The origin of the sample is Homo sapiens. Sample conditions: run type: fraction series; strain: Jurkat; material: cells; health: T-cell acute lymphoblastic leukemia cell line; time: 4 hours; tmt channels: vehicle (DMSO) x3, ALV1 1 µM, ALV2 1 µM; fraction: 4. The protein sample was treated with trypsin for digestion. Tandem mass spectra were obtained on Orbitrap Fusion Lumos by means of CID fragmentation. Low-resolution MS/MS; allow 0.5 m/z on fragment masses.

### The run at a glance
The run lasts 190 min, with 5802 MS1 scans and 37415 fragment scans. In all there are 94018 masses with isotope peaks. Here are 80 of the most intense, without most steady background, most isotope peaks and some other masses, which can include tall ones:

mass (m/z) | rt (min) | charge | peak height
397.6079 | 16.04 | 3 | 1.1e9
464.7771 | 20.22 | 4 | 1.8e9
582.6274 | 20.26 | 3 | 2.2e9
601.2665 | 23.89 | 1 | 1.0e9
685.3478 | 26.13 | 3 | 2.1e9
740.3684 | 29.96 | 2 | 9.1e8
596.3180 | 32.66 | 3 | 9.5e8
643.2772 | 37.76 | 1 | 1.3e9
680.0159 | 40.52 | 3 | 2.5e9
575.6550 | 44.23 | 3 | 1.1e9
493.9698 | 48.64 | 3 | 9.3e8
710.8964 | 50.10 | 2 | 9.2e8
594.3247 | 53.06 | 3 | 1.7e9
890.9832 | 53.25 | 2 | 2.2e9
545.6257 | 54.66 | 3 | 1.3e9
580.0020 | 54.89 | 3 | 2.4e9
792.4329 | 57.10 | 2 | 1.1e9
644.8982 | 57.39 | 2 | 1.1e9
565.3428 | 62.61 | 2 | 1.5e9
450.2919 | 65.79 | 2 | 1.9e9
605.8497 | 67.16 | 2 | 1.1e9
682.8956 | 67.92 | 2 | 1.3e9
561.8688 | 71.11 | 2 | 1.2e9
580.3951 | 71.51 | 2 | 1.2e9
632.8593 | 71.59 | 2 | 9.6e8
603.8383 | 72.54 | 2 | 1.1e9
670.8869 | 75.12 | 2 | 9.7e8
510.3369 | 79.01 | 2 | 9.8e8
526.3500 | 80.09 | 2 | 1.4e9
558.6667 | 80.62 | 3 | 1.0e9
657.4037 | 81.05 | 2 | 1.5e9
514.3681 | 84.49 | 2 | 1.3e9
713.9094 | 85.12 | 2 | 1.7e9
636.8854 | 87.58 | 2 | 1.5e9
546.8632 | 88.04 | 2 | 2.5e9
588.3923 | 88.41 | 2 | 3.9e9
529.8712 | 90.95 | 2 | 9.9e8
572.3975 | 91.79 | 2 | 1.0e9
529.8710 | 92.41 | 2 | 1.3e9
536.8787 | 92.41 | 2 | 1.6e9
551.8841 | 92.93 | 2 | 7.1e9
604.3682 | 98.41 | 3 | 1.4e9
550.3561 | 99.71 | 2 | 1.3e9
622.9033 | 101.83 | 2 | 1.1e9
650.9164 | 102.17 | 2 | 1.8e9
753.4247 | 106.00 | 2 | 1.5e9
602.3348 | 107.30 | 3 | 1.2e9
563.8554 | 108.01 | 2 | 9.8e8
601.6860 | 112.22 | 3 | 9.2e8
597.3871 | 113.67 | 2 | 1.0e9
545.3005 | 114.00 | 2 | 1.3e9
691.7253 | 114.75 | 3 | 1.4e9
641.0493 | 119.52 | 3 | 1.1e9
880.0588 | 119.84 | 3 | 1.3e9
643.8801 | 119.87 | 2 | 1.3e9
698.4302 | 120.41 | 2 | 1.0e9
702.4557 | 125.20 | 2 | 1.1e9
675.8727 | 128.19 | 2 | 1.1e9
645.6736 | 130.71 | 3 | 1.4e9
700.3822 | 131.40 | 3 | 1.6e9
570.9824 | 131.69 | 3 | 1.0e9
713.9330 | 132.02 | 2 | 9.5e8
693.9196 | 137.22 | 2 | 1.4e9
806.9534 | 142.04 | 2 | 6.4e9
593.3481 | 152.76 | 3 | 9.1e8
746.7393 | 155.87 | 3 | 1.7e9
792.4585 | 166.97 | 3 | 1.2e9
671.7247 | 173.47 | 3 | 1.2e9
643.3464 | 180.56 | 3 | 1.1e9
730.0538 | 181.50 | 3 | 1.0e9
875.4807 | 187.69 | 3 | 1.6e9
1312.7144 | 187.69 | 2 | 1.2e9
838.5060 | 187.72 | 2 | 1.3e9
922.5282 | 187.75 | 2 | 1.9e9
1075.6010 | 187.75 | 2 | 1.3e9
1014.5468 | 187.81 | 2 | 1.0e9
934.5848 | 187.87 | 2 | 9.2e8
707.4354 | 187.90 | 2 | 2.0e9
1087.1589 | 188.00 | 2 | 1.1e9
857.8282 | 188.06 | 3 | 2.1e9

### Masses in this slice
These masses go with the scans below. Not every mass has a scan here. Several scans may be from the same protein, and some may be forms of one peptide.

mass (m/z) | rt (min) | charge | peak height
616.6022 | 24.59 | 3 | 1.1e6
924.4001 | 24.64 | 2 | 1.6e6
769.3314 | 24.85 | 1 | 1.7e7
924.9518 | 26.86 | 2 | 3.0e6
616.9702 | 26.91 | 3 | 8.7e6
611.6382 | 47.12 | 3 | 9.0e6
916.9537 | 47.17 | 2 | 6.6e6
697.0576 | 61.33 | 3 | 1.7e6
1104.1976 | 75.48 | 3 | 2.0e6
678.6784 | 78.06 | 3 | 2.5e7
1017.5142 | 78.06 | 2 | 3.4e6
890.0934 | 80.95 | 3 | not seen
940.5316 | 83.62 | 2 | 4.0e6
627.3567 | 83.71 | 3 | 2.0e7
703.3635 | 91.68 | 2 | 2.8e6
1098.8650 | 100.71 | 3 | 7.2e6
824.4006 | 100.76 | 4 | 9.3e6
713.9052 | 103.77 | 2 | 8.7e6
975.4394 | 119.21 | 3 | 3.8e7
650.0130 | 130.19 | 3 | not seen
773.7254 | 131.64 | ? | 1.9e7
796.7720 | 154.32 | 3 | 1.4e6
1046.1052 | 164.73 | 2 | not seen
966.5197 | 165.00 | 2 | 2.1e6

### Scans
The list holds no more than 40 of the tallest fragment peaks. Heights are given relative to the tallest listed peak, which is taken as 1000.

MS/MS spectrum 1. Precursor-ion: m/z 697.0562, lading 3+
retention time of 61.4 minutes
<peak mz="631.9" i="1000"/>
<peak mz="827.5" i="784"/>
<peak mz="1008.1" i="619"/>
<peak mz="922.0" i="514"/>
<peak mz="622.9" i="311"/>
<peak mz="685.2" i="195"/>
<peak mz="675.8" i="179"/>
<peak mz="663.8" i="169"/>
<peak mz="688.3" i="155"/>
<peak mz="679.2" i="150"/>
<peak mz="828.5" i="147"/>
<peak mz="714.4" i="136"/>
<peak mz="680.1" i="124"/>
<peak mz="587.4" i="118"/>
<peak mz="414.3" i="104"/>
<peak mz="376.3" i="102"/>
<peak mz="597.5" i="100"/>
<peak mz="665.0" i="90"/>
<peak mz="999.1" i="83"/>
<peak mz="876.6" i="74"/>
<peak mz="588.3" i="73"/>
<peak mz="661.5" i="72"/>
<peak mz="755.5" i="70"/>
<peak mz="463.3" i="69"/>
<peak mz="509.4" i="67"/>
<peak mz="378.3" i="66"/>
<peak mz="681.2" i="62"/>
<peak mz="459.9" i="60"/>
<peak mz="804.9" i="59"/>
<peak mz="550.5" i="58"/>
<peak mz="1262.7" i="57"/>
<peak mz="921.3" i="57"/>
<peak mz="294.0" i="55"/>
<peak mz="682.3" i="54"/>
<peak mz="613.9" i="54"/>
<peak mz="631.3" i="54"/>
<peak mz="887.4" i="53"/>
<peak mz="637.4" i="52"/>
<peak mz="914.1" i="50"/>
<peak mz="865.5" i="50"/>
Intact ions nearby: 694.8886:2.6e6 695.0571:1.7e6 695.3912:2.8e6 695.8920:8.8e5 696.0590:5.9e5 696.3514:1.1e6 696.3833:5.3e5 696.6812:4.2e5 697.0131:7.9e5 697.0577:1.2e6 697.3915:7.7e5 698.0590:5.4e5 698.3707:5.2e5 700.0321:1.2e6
Assignments:
mz,ion
376.3,y1
463.3,y2
550.5,y3
637.4,y4
1262.7,y11
631.9,y11++
688.3,y12++
714.4,b5
827.5,b6
414.3,b6++
597.5,b10++
622.9,y11-H2O++
804.9,b15-H2O++
828.5,b6 isotope
Peptide: [TMT6plex]-SVVAQIPPATSN[Deamidated]GSSSK[TMT6plex]
Reliability: 80%
Also possible: none close

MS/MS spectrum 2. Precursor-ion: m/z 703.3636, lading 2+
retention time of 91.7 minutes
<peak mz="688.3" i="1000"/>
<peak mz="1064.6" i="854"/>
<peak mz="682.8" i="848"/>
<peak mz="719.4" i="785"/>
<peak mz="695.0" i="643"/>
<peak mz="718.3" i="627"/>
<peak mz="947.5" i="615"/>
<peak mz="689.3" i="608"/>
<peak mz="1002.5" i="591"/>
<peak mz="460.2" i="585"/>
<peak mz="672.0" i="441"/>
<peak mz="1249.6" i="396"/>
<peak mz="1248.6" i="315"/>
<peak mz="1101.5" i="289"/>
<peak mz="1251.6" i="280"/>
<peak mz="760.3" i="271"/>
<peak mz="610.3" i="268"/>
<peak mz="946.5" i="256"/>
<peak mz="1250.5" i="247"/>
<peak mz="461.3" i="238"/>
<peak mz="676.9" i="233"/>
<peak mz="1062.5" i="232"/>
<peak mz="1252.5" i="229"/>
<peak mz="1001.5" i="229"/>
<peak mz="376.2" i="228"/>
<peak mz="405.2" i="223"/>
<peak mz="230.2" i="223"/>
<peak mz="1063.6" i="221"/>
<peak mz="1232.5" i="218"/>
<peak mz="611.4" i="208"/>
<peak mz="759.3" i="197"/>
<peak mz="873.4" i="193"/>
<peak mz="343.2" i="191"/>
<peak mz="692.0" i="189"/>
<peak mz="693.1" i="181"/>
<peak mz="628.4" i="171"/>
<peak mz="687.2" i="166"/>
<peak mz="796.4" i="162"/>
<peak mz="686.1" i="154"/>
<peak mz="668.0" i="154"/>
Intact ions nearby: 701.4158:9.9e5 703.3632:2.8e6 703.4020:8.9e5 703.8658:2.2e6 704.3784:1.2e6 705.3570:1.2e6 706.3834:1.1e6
Assignments:
mz,ion
405.2,y3
718.3,y6
946.5,y8
460.2,b2
688.3,b4
759.3,b5
1001.5,b7
461.3,b2 isotope
Peptide: [TMT6plex]-DDLDAIEVMR
Reliability: 90%
Also possible: none close

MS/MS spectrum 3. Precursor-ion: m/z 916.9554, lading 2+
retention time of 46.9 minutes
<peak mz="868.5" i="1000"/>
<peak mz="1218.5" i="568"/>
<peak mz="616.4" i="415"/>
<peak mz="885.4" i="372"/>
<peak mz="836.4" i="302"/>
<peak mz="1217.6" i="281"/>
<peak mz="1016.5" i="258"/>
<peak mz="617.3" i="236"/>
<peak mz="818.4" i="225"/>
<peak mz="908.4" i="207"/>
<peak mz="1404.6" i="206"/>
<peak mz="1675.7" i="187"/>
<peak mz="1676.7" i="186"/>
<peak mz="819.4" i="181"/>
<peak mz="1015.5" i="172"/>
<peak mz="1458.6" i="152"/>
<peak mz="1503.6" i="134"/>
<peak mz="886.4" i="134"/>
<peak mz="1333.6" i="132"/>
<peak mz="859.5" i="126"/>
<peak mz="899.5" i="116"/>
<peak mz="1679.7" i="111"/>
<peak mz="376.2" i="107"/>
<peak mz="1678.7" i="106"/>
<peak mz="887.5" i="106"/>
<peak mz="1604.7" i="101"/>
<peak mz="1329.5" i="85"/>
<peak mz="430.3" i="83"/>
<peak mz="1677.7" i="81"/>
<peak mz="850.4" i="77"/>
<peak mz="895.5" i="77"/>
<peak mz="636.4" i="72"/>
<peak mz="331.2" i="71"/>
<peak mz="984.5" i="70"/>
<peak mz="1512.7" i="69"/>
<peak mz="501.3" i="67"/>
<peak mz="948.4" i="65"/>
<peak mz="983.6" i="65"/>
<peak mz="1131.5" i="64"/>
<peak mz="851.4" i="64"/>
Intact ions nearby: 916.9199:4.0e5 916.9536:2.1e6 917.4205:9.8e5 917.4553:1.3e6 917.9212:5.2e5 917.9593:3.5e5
Assignments:
mz,ion
376.2,y1
636.4,y3
886.4,y5
1015.5,y6
1217.6,y8
331.2,b1
430.3,b2
501.3,b3
616.4,b4
818.4,b6
868.5,y5-H2O
1016.5,b8-H2O
Peptide: [TMT6plex]-TVADSDESYMEK[TMT6plex]
Reliability: 99%
Also possible: none close

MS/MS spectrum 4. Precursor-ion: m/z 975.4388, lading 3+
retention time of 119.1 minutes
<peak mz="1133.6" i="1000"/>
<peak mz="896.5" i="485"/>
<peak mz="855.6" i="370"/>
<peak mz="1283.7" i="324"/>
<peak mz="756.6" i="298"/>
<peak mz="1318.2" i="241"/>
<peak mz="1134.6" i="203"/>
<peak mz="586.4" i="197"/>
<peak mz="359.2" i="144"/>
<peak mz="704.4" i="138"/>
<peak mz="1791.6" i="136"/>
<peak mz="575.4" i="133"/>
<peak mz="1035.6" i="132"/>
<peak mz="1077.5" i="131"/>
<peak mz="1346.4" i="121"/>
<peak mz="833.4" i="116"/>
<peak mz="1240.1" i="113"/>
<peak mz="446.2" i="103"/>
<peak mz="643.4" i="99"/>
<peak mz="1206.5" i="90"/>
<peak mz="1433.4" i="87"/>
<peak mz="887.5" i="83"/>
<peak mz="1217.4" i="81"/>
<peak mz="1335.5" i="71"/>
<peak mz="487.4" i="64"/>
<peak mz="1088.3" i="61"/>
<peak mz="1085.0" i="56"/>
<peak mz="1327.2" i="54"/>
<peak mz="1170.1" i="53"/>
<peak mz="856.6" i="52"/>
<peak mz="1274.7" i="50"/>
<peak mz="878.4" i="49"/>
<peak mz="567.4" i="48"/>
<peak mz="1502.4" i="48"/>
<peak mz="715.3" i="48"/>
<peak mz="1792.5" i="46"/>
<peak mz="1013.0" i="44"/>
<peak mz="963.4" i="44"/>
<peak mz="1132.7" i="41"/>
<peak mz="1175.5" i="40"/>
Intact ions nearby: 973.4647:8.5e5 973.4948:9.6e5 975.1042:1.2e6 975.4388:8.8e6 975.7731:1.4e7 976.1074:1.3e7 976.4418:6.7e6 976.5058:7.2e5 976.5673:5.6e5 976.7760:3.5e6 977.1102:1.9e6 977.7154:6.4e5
Assignments:
mz,ion
359.2,y3
446.2,y4
575.4,y5
704.4,y6
833.4,y7
1077.5,y9
1206.5,y10
1335.5,y11
1791.6,y15
896.5,y15++
1035.6,y17++
1085.0,y18++
1170.1,y20++
487.4,b3
586.4,b4
643.4,b5
756.6,b6
855.6,b7
1133.6,b9
567.4,b9++
1175.5,b19++
1240.1,b20++
1283.7,b21++
1327.2,b22++
887.5,y15-H2O++
1132.7,y19-H2O++
1274.7,b21-H2O++
1318.2,b22-H2O++
856.6,b7 isotope
1134.6,b9 isotope
1792.5,y15 isotope
Peptide: [TMT6plex]-GSLVGLVDYPDDEEEDEEEESSPR
Reliability: 99%
Also possible: none close

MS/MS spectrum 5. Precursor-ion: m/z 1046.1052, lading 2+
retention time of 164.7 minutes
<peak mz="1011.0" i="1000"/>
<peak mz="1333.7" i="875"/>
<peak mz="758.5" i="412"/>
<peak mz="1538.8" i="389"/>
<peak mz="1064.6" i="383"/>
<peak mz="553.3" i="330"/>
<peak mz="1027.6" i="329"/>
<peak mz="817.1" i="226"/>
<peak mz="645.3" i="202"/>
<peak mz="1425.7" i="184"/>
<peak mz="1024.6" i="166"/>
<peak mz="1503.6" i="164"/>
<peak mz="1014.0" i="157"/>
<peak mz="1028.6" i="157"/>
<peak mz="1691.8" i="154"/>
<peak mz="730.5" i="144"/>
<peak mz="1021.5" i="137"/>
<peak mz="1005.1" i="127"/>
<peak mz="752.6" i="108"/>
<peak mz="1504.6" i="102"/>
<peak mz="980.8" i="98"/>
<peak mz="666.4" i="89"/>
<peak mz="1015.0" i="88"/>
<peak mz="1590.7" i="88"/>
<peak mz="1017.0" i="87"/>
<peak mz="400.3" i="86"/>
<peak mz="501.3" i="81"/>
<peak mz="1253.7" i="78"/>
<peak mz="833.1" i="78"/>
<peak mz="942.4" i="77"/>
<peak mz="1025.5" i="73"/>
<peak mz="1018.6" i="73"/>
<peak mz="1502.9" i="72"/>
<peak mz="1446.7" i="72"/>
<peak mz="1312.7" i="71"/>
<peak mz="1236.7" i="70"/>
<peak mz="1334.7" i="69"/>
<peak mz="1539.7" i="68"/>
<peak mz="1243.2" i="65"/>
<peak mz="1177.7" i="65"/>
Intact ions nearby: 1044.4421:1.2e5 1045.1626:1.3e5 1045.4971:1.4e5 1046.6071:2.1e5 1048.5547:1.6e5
Assignments:
mz,ion
553.3,y5
666.4,y6
1064.6,y10
1236.7,y12
1333.7,y13
1446.7,y14
1503.6,y15
752.6,y15++
1590.7,y16
1691.8,y17
400.3,b2
501.3,b3
645.3,b5
758.5,b6
1027.6,b9
1312.7,b12
1425.7,b13
1538.8,b14
730.5,a6
1028.6,b9 isotope
1334.7,y13 isotope
1504.6,y15 isotope
1539.7,b14 isotope
Peptide: [TMT6plex]-AVTSGLPGDTALLLPPSPR
Reliability: 99%
Also possible: none close

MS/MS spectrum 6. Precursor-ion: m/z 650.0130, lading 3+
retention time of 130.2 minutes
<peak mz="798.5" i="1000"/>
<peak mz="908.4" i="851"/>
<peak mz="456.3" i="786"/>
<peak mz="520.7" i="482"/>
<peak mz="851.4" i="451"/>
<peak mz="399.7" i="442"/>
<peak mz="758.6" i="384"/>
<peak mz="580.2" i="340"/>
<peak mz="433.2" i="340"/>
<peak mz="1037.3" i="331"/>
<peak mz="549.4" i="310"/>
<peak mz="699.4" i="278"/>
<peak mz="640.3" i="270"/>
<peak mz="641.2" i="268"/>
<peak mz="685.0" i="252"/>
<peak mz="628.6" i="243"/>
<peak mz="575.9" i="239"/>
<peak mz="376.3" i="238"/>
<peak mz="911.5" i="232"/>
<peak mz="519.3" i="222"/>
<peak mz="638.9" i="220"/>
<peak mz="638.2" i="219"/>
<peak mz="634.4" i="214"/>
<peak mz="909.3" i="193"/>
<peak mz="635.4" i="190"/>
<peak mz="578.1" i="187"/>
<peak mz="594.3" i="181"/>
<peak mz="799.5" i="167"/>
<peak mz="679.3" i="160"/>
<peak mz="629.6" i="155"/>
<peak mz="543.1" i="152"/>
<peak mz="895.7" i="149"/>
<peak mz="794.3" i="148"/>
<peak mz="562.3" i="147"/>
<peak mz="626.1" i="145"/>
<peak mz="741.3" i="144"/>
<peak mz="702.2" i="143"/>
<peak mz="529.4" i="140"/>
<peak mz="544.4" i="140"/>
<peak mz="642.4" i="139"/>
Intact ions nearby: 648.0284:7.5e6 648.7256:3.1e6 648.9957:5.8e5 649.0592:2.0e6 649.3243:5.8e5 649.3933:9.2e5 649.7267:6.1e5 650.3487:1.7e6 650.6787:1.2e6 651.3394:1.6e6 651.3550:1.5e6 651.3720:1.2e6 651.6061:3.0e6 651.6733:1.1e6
Assignments:
mz,ion
433.2,y3
580.2,y4
679.3,y5
794.3,y6
851.4,y7
908.4,y8
1037.3,y9
519.3,y9++
575.9,y10++
529.4,b3
642.4,b4
699.4,b5
798.5,b6
911.5,b7
456.3,b7++
520.7,b8++
549.4,b9++
578.1,b10++
685.0,b12++
758.6,b13++
799.5,b6 isotope
909.3,y8 isotope
Peptide: [TMT6plex]-SVIIGVIEGGDVM[Oxidation]EER
Reliability: 99%
Also possible: none close

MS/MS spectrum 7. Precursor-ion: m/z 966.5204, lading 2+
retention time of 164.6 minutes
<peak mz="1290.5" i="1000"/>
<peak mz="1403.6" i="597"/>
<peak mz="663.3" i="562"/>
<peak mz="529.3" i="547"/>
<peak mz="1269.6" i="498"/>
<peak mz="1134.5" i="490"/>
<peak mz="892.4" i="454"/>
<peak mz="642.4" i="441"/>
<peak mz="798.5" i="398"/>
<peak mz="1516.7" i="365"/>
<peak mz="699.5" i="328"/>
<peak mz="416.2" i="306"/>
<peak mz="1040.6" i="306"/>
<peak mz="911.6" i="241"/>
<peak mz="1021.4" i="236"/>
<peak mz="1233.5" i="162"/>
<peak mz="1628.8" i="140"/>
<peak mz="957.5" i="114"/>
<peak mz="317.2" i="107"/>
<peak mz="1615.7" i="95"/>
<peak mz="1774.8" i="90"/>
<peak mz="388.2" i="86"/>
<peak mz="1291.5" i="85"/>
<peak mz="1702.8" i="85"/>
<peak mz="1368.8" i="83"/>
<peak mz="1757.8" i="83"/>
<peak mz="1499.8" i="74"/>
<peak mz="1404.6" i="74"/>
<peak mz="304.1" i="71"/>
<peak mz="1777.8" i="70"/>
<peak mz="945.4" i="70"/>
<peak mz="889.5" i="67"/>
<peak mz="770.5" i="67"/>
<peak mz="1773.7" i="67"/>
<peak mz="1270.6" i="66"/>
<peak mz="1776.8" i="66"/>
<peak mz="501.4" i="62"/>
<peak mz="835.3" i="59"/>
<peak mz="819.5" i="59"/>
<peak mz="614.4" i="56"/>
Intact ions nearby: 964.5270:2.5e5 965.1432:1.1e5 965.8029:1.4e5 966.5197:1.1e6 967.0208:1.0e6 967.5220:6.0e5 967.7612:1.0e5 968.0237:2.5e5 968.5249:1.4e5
Compared with scan 6, the neutral mass is about 15.99 Da lighter. The peaks in common include scan 6's b3, b4, b5, b6 and b7. Moved by the same mass: scan 6's y5 to 663.3, y7 to 835.3, y8 to 892.4, y9 to 1021.4.
Assignments:
mz,ion
304.1,y2
663.3,y5
835.3,y7
892.4,y8
1021.4,y9
1134.5,y10
1233.5,y11
1290.5,y12
1403.6,y13
1516.7,y14
1615.7,y15
317.2,b1
416.2,b2
529.3,b3
642.4,b4
699.5,b5
798.5,b6
911.6,b7
1040.6,b8
1269.6,b11
1368.8,b12
1499.8,b13
1628.8,b14
1757.8,b15
388.2,a2
501.4,a3
614.4,a4
770.5,a6
957.5,precursor-H2O++
1270.6,b11 isotope
1291.5,y12 isotope
1404.6,y13 isotope
Peptide: [TMT6plex]-SVIIGVIEGGDVMEER
Reliability: 99%
Also possible: none close

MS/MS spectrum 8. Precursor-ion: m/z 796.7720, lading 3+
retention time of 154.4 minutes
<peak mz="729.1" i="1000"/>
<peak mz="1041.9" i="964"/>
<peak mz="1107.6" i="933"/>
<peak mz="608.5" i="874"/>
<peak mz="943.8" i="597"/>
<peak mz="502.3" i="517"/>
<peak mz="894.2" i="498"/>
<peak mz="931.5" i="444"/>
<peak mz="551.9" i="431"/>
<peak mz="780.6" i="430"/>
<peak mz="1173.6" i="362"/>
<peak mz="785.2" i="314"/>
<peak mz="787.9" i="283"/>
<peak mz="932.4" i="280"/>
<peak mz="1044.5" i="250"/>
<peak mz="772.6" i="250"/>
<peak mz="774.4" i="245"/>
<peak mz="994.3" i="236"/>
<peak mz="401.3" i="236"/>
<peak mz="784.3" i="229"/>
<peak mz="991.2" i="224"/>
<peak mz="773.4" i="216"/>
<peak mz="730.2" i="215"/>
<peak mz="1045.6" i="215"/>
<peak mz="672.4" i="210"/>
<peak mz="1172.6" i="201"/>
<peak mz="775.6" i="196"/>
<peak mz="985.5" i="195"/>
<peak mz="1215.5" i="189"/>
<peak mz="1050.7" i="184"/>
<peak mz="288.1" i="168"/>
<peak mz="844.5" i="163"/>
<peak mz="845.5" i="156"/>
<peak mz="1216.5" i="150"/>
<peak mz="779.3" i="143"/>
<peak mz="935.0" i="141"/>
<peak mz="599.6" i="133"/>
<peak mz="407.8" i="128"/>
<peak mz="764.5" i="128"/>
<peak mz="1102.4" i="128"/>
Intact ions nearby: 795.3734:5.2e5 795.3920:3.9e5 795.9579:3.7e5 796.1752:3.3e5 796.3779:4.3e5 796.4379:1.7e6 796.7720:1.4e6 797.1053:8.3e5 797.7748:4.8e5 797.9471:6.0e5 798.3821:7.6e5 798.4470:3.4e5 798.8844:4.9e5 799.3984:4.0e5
Assignments:
mz,ion
288.1,y2
401.3,y3
502.3,y4
844.5,y7
931.5,y8
1172.6,y10
764.5,y13++
1102.4,b8
551.9,b8++
1215.5,b9
608.5,b9++
729.1,b11++
772.6,b12++
894.2,b14++
943.8,b15++
994.3,b16++
1050.7,b17++
1107.6,b18++
672.4,b4 or b10++
1044.5,y9 or y18++
932.4,y8 isotope
1216.5,b9 isotope
Peptide: [TMT6plex]-AEELTSQNIQLSNEVTLLR via the M+1 peak
Reliability: 99%
Also possible: none close

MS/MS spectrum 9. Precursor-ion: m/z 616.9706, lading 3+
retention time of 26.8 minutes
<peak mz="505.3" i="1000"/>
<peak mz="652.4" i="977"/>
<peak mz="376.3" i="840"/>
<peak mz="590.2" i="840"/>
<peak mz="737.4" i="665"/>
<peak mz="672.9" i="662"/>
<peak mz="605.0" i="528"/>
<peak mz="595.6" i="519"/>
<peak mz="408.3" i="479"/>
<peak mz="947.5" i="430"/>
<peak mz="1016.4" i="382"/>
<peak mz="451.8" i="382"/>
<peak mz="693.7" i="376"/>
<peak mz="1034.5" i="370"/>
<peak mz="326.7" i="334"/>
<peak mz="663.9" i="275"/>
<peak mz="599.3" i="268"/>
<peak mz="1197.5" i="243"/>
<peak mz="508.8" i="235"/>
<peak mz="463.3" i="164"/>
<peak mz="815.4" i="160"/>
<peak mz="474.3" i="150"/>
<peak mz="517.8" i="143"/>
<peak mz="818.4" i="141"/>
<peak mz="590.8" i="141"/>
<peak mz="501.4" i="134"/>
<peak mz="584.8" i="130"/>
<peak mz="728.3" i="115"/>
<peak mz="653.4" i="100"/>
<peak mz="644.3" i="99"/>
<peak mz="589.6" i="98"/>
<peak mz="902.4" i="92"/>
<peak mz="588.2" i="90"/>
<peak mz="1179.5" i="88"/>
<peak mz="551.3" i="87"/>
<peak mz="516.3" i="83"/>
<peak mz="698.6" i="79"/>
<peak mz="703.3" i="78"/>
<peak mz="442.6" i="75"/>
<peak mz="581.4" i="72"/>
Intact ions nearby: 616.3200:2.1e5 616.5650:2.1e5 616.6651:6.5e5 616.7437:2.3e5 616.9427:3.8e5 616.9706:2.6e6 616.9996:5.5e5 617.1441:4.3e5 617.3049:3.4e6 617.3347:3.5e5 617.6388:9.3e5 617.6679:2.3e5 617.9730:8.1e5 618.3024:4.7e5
Against scan 3, the neutral mass is about 15.99 Da heavier. The peaks in common include that scan's b3, b6 and y1. Shifted by that mass: scan 3's y3 to 652.4, y5 to 902.4.
Assignments:
mz,ion
376.3,y1
505.3,y2
652.4,y3
326.7,y3++
815.4,y4
408.3,y4++
902.4,y5
451.8,y5++
516.3,y6++
501.4,b3
703.3,b5
818.4,b6
947.5,b7
474.3,b7++
1034.5,b8
517.8,b8++
1197.5,b9
599.3,b9++
672.9,b10++
737.4,b11++
1016.4,b8-H2O
508.8,b8-H2O++
1179.5,b9-H2O
590.2,b9-H2O++
663.9,b10-H2O++
728.3,b11-H2O++
653.4,y3 isotope
Peptide: [TMT6plex]-TVADSDESYM[Oxidation]EK[TMT6plex]
Reliability: 99%
Also possible: none close

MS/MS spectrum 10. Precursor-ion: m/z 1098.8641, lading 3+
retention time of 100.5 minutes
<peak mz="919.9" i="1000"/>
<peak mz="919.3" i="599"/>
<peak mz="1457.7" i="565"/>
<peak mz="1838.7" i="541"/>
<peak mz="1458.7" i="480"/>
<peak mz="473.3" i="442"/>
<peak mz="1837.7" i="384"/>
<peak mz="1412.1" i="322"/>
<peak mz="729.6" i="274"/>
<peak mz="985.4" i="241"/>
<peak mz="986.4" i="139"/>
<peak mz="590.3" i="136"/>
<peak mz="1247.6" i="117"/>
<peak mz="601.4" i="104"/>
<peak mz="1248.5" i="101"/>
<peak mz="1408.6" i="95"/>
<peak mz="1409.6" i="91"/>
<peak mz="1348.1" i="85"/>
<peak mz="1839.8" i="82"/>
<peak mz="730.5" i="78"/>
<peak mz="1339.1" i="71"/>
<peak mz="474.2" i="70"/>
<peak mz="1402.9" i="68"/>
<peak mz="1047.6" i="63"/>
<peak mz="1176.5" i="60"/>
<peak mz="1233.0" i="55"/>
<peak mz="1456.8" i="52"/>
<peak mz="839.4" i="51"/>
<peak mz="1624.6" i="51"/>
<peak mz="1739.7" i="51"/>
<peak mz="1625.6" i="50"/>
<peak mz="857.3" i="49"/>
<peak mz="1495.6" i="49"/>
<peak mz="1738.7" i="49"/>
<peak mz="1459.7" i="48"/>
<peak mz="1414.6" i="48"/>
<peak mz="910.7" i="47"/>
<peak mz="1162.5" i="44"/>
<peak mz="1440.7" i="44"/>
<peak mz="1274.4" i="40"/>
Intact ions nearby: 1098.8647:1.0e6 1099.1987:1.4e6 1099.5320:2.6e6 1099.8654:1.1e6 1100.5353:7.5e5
Assignments:
mz,ion
473.3,y2
601.4,y3
1047.6,y7
1176.5,y8
1247.6,y9
1457.7,y11
729.6,y11++
590.3,b3
1162.5,b9
1408.6,b11
1495.6,b12
1624.6,b13
1738.7,b14
1837.7,b15
919.3,b15++
1233.0,b21++
1348.1,b23++
1412.1,b24++
1440.7,y11-NH3
857.3,b6-H2O
474.2,y2 isotope
1248.5,y9 isotope
1409.6,b11 isotope
1458.7,y11 isotope
1625.6,b13 isotope
1739.7,b14 isotope
1838.7,b15 isotope
Peptide: [TMT6plex]-TC[Carbamidomethyl]VPSTSAEDMSENVPIAEDTTEQPK[TMT6plex]
Reliability: 99%
Also possible: none close

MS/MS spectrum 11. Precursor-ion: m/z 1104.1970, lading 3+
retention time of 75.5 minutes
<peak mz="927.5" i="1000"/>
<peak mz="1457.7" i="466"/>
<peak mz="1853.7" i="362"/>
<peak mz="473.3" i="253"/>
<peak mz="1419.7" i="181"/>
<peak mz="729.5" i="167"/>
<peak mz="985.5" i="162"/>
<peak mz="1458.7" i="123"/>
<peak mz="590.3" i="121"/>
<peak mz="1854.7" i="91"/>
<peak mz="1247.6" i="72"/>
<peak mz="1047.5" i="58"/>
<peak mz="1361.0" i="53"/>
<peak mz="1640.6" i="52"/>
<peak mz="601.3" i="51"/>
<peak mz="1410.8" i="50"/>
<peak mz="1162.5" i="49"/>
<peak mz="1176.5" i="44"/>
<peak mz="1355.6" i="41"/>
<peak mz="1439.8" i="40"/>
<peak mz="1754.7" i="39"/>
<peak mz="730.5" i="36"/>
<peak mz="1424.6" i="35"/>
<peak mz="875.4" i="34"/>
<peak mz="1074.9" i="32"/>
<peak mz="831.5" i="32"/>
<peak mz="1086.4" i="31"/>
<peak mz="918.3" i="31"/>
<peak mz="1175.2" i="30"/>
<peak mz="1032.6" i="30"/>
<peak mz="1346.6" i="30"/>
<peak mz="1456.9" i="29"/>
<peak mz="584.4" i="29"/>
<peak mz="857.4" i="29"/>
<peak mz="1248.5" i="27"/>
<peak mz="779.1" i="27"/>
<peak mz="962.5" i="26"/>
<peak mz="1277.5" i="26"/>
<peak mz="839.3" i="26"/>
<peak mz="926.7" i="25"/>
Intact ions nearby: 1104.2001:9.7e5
Relative to scan 10, this peptide measures about 16.00 Da heavier. The peaks in common include that scan's b9, y2, y3, y7, y8, y9, y11 and y11++. Shifted by that mass, divided by the ion's charge: scan 10's b11 to 1424.6, b13 to 1640.6, b14 to 1754.7, b15 to 1853.7, b15++ to 927.5.
Assignments:
mz,ion
473.3,y2
601.3,y3
831.5,y5
1047.5,y7
1176.5,y8
1247.6,y9
1457.7,y11
729.5,y11++
779.1,y12++
1074.9,y17++
1175.2,y19++
1361.0,y23++
590.3,b3
875.4,b6
962.5,b7
1162.5,b9
1277.5,b10
1424.6,b11
1640.6,b13
1754.7,b14
1853.7,b15
927.5,b15++
1032.6,b17++
1355.6,b23++
1419.7,b24++
584.4,y3-NH3
1439.8,y11-H2O
857.4,b6-H2O
918.3,b15-H2O++
1346.6,b23-H2O++
1248.5,y9 isotope
1458.7,y11 isotope
1854.7,b15 isotope
Peptide: [TMT6plex]-TC[Carbamidomethyl]VPSTSAEDM[Oxidation]SENVPIAEDTTEQPK[TMT6plex]
Reliability: 99%
Also possible: none close

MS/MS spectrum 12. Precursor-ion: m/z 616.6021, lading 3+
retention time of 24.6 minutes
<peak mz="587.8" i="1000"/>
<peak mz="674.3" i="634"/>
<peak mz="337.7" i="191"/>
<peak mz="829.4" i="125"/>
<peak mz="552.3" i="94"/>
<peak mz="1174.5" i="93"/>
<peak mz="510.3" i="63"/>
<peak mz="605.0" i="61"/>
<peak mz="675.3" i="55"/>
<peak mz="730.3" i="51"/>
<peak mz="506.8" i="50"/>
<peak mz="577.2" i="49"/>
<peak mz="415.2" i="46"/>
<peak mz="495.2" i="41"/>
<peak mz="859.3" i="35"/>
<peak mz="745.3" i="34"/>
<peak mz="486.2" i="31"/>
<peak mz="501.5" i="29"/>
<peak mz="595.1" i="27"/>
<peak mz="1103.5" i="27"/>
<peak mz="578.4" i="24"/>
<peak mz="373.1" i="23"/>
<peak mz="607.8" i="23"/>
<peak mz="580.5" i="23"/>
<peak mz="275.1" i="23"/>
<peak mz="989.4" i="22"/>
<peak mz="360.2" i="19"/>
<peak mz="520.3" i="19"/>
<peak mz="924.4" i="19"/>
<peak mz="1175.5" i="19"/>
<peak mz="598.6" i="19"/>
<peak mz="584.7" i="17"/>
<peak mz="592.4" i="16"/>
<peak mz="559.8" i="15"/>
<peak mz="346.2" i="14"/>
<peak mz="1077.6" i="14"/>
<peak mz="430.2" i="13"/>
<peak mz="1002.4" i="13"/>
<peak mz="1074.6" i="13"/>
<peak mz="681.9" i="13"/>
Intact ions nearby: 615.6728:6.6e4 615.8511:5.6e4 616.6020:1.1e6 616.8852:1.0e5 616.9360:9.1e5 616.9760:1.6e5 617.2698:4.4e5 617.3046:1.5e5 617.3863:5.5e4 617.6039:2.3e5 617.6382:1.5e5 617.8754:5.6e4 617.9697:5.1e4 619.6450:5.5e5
Assignments:
mz,ion
360.2,y3
577.2,y5
674.3,y6
337.7,y6++
745.3,y7
373.1,y7++
859.3,y8
510.3,y9++
486.2,b4
730.3,b6
829.4,b7
415.2,b7++
989.4,b8
495.2,b8++
1103.5,b9
552.3,b9++
1174.5,b10
587.8,b10++
578.4,y5 isotope
675.3,y6 isotope
1175.5,b10 isotope
Peptide: [Acetyl]-GDDRPFVC[Carbamidomethyl]NAPGC[Carbamidomethyl]GQR
Reliability: 99%
Also possible: none close

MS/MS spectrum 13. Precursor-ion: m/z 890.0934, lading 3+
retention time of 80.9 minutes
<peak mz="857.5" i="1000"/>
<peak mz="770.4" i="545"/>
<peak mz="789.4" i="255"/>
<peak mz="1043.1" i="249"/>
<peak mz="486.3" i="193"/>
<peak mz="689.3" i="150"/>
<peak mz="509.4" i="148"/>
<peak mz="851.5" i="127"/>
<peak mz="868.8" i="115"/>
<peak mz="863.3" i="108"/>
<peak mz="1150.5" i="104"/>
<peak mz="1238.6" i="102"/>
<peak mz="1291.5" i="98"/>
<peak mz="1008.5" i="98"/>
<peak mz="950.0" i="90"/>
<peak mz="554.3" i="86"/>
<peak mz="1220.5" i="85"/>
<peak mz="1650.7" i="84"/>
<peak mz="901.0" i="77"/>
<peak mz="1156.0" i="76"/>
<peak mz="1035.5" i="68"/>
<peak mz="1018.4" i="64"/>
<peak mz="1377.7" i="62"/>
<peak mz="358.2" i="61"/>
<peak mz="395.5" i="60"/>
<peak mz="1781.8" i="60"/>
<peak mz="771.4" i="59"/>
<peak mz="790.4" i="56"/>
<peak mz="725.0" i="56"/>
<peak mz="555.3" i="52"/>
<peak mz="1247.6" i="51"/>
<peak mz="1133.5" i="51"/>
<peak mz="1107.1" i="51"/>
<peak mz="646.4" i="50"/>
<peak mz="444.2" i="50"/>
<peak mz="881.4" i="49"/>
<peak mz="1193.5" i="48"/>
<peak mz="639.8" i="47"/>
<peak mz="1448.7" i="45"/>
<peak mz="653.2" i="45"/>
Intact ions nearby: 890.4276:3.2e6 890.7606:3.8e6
Assignments:
mz,ion
486.3,y4
653.2,y5
444.2,y7++
1018.4,y8
1133.5,y9
1220.5,y10
1291.5,y11
646.4,y11++
950.0,y17++
1156.0,y21++
358.2,b1
554.3,b3
770.4,b5
1150.5,b9
639.8,b10++
1377.7,b11
689.3,b11++
1448.7,b12
725.0,b12++
1650.7,b14
1781.8,b15
1008.5,b17++
1247.6,b21++
789.4,y7-H3PO4
1193.5,y11-H3PO4
901.0,y17-H3PO4++
1107.1,y21-H3PO4++
1043.1,b18-H3PO4++
1238.6,b21-H2O++
857.5,precursor-H3PO4+++
771.4,b5 isotope
Peptide: [TMT6plex]-QPVSEPPADQVASDMPHS[Phospho]PTLR
Reliability: 99%
Also possible: none close

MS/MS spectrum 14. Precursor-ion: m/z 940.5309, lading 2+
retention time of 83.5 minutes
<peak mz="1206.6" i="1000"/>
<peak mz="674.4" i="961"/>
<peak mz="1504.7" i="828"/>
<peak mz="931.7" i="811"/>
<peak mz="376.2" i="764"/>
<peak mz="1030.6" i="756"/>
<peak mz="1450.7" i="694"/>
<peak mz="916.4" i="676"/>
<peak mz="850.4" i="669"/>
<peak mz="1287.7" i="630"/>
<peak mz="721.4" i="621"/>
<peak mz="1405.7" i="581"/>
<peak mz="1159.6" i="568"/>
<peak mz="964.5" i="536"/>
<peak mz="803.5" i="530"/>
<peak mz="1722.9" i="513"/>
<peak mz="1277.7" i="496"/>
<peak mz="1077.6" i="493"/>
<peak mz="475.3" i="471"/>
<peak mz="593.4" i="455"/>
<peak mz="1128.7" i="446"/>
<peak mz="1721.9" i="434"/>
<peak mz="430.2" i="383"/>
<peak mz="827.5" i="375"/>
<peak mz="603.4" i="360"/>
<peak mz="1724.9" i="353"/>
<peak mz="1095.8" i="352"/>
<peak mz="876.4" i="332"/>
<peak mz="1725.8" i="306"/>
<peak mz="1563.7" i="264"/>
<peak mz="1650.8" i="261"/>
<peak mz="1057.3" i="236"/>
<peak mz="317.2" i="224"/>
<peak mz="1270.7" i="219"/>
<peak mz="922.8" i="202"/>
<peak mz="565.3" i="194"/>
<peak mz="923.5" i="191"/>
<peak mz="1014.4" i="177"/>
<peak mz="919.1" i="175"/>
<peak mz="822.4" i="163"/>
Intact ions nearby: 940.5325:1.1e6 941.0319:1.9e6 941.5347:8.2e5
Assignments:
mz,ion
376.2,y1
475.3,y2
603.4,y3
674.4,y4
803.5,y5
916.4,y6
1030.6,y7
1159.6,y8
1287.7,y9
1450.7,y10
1563.7,y11
317.2,b1
430.2,b2
593.4,b3
721.4,b4
850.4,b5
964.5,b6
1077.6,b7
1206.6,b8
1277.7,b9
1405.7,b10
1504.7,b11
1270.7,y9-NH3
565.3,a3
822.4,a5
931.7,precursor-H2O++
Peptide: [TMT6plex]-SLYQENLEAQVK[TMT6plex]
Reliability: 99%
Also possible: none close

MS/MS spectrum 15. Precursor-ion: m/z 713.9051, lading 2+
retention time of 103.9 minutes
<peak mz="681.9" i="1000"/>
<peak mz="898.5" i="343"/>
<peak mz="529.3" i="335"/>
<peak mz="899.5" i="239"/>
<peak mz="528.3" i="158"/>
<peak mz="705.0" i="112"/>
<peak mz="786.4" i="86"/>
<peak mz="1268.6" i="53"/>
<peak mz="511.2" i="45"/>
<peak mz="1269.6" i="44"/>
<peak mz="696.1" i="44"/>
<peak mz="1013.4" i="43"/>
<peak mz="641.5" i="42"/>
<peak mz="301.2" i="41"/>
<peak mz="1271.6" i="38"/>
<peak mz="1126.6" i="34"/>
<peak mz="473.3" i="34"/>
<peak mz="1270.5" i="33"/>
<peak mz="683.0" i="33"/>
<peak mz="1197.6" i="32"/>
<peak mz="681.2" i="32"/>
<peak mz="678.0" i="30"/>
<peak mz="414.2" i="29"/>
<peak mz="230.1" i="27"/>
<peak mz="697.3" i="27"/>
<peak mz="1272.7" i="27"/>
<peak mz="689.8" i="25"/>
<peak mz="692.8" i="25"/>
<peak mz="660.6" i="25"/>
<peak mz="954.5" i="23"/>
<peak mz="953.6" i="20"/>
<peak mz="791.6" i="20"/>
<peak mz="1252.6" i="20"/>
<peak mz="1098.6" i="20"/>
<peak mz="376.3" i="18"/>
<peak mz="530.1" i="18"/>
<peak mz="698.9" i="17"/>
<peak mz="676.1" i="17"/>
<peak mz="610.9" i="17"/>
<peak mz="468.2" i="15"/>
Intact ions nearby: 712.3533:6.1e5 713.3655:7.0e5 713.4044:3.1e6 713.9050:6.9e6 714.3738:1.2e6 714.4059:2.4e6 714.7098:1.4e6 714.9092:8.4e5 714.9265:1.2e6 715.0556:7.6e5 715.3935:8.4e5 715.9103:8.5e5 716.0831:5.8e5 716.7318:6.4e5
Assignments:
mz,ion
528.3,y4
641.5,y5
898.5,y7
1013.4,y8
1126.6,y9
301.2,b1
414.2,b2
529.3,b3
786.4,b5
1252.6,b9
705.0,precursor-H2O++
Peptide: [TMT6plex]-ALDWAIPQQR
Reliability: 99%
Also possible: none close

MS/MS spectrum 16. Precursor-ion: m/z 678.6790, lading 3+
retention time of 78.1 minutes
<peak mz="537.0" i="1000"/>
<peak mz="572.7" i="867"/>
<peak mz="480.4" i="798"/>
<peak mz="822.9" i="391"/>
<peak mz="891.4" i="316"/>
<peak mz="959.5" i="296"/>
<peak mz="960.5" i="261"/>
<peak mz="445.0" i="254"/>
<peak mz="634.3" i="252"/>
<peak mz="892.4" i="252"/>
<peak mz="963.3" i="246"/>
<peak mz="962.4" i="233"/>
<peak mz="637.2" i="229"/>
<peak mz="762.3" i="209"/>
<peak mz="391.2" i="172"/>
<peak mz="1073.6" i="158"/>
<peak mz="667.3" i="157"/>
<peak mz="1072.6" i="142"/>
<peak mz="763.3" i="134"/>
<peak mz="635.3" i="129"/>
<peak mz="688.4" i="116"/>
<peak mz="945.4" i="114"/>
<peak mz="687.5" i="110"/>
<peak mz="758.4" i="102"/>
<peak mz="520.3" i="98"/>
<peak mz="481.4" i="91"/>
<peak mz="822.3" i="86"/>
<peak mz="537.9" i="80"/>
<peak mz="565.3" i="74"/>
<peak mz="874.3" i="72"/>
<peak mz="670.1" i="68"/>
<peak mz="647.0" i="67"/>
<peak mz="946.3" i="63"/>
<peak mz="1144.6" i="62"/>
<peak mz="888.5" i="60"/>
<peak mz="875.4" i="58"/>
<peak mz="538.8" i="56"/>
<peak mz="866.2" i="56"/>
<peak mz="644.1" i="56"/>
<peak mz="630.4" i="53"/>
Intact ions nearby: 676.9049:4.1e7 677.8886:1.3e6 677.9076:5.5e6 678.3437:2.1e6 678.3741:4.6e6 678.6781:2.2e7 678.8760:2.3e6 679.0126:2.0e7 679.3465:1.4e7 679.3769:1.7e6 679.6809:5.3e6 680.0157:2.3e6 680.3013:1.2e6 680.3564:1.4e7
Assignments:
mz,ion
391.2,y3
520.3,y4
634.3,y5
762.3,y6
891.4,y7
962.4,y8
630.4,b4
888.5,b6
445.0,b6++
959.5,b7
480.4,b7++
1072.6,b8
537.0,b8++
572.7,b9++
637.2,b10++
758.4,b12++
822.3,b13++
874.3,y7-NH3
945.4,y8-NH3
635.3,y5 isotope
763.3,y6 isotope
946.3,y8-NH3 isotope
Peptide: [TMT6plex]-SVTLEEAIAEQNESER
Reliability: 99%
Also possible: none close

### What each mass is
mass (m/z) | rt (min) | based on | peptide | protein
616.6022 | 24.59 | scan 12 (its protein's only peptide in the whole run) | [Acetyl]-GDDRPFVC[Carbamidomethyl]NAPGC[Carbamidomethyl]GQR | ATF7 (rests on one peptide)
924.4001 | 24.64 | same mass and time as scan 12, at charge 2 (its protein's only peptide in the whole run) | [Acetyl]-GDDRPFVC[Carbamidomethyl]NAPGC[Carbamidomethyl]GQR | ATF7 (rests on one peptide)
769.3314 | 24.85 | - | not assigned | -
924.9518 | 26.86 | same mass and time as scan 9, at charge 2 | [TMT6plex]-TVADSDESYM[Oxidation]EK[TMT6plex] | CLSPN
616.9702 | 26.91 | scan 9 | [TMT6plex]-TVADSDESYM[Oxidation]EK[TMT6plex] | CLSPN
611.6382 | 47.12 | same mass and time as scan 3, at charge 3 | [TMT6plex]-TVADSDESYMEK[TMT6plex] | CLSPN
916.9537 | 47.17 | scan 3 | [TMT6plex]-TVADSDESYMEK[TMT6plex] | CLSPN
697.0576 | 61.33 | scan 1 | [TMT6plex]-SVVAQIPPATSN[Deamidated]GSSSK[TMT6plex] (uncertain) | PPP4R3B, if the peptide is right
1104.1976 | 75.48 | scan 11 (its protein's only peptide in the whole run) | [TMT6plex]-TC[Carbamidomethyl]VPSTSAEDM[Oxidation]SENVPIAEDTTEQPK[TMT6plex] | CHM (rests on one peptide)
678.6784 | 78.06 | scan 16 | [TMT6plex]-SVTLEEAIAEQNESER | BCOR
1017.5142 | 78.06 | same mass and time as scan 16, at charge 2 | [TMT6plex]-SVTLEEAIAEQNESER | BCOR
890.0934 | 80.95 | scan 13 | [TMT6plex]-QPVSEPPADQVASDMPHS[Phospho]PTLR | BCOR
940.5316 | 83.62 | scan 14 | [TMT6plex]-SLYQENLEAQVK[TMT6plex] | CLSPN
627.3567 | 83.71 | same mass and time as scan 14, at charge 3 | [TMT6plex]-SLYQENLEAQVK[TMT6plex] | CLSPN
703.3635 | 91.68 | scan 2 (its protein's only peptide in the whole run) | [TMT6plex]-DDLDAIEVMR | USP28 (rests on one peptide)
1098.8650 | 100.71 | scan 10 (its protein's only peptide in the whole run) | [TMT6plex]-TC[Carbamidomethyl]VPSTSAEDMSENVPIAEDTTEQPK[TMT6plex] | CHM (rests on one peptide)
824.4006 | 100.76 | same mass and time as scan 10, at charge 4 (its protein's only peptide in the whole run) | [TMT6plex]-TC[Carbamidomethyl]VPSTSAEDMSENVPIAEDTTEQPK[TMT6plex] | CHM (rests on one peptide)
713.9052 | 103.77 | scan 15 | [TMT6plex]-ALDWAIPQQR | BCOR
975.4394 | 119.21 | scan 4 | [TMT6plex]-GSLVGLVDYPDDEEEDEEEESSPR | PPP4R3B
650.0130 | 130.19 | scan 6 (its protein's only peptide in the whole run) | [TMT6plex]-SVIIGVIEGGDVM[Oxidation]EER | QTRT2 (rests on one peptide)
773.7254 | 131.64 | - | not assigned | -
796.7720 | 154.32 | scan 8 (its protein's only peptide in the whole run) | [TMT6plex]-AEELTSQNIQLSNEVTLLR via the M+1 peak | ATF7 (rests on one peptide)
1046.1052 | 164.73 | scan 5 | [TMT6plex]-AVTSGLPGDTALLLPPSPR | BCOR
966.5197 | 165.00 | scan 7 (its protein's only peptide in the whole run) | [TMT6plex]-SVIIGVIEGGDVMEER | QTRT2 (rests on one peptide)

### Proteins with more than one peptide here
- Scans 3, 9 and 14: 2 peptides of Claspin (CLSPN, Q9HAW4). These scans cover residues 106-129 of its 1339 residues.
- Scans 5, 13, 15 and 16: 4 peptides of BCL-6 corepressor (BCOR, Q6W2J9). These scans cover residues 320-338, 531-540, 1064-1079 and 1110-1131 of its 1755 residues.
- Scans 8 and 12: 2 peptides of Cyclic AMP-dependent transcription factor ATF-7 (ATF7, P17544). These scans cover residues 2-17 and 364-382 of its 483 residues.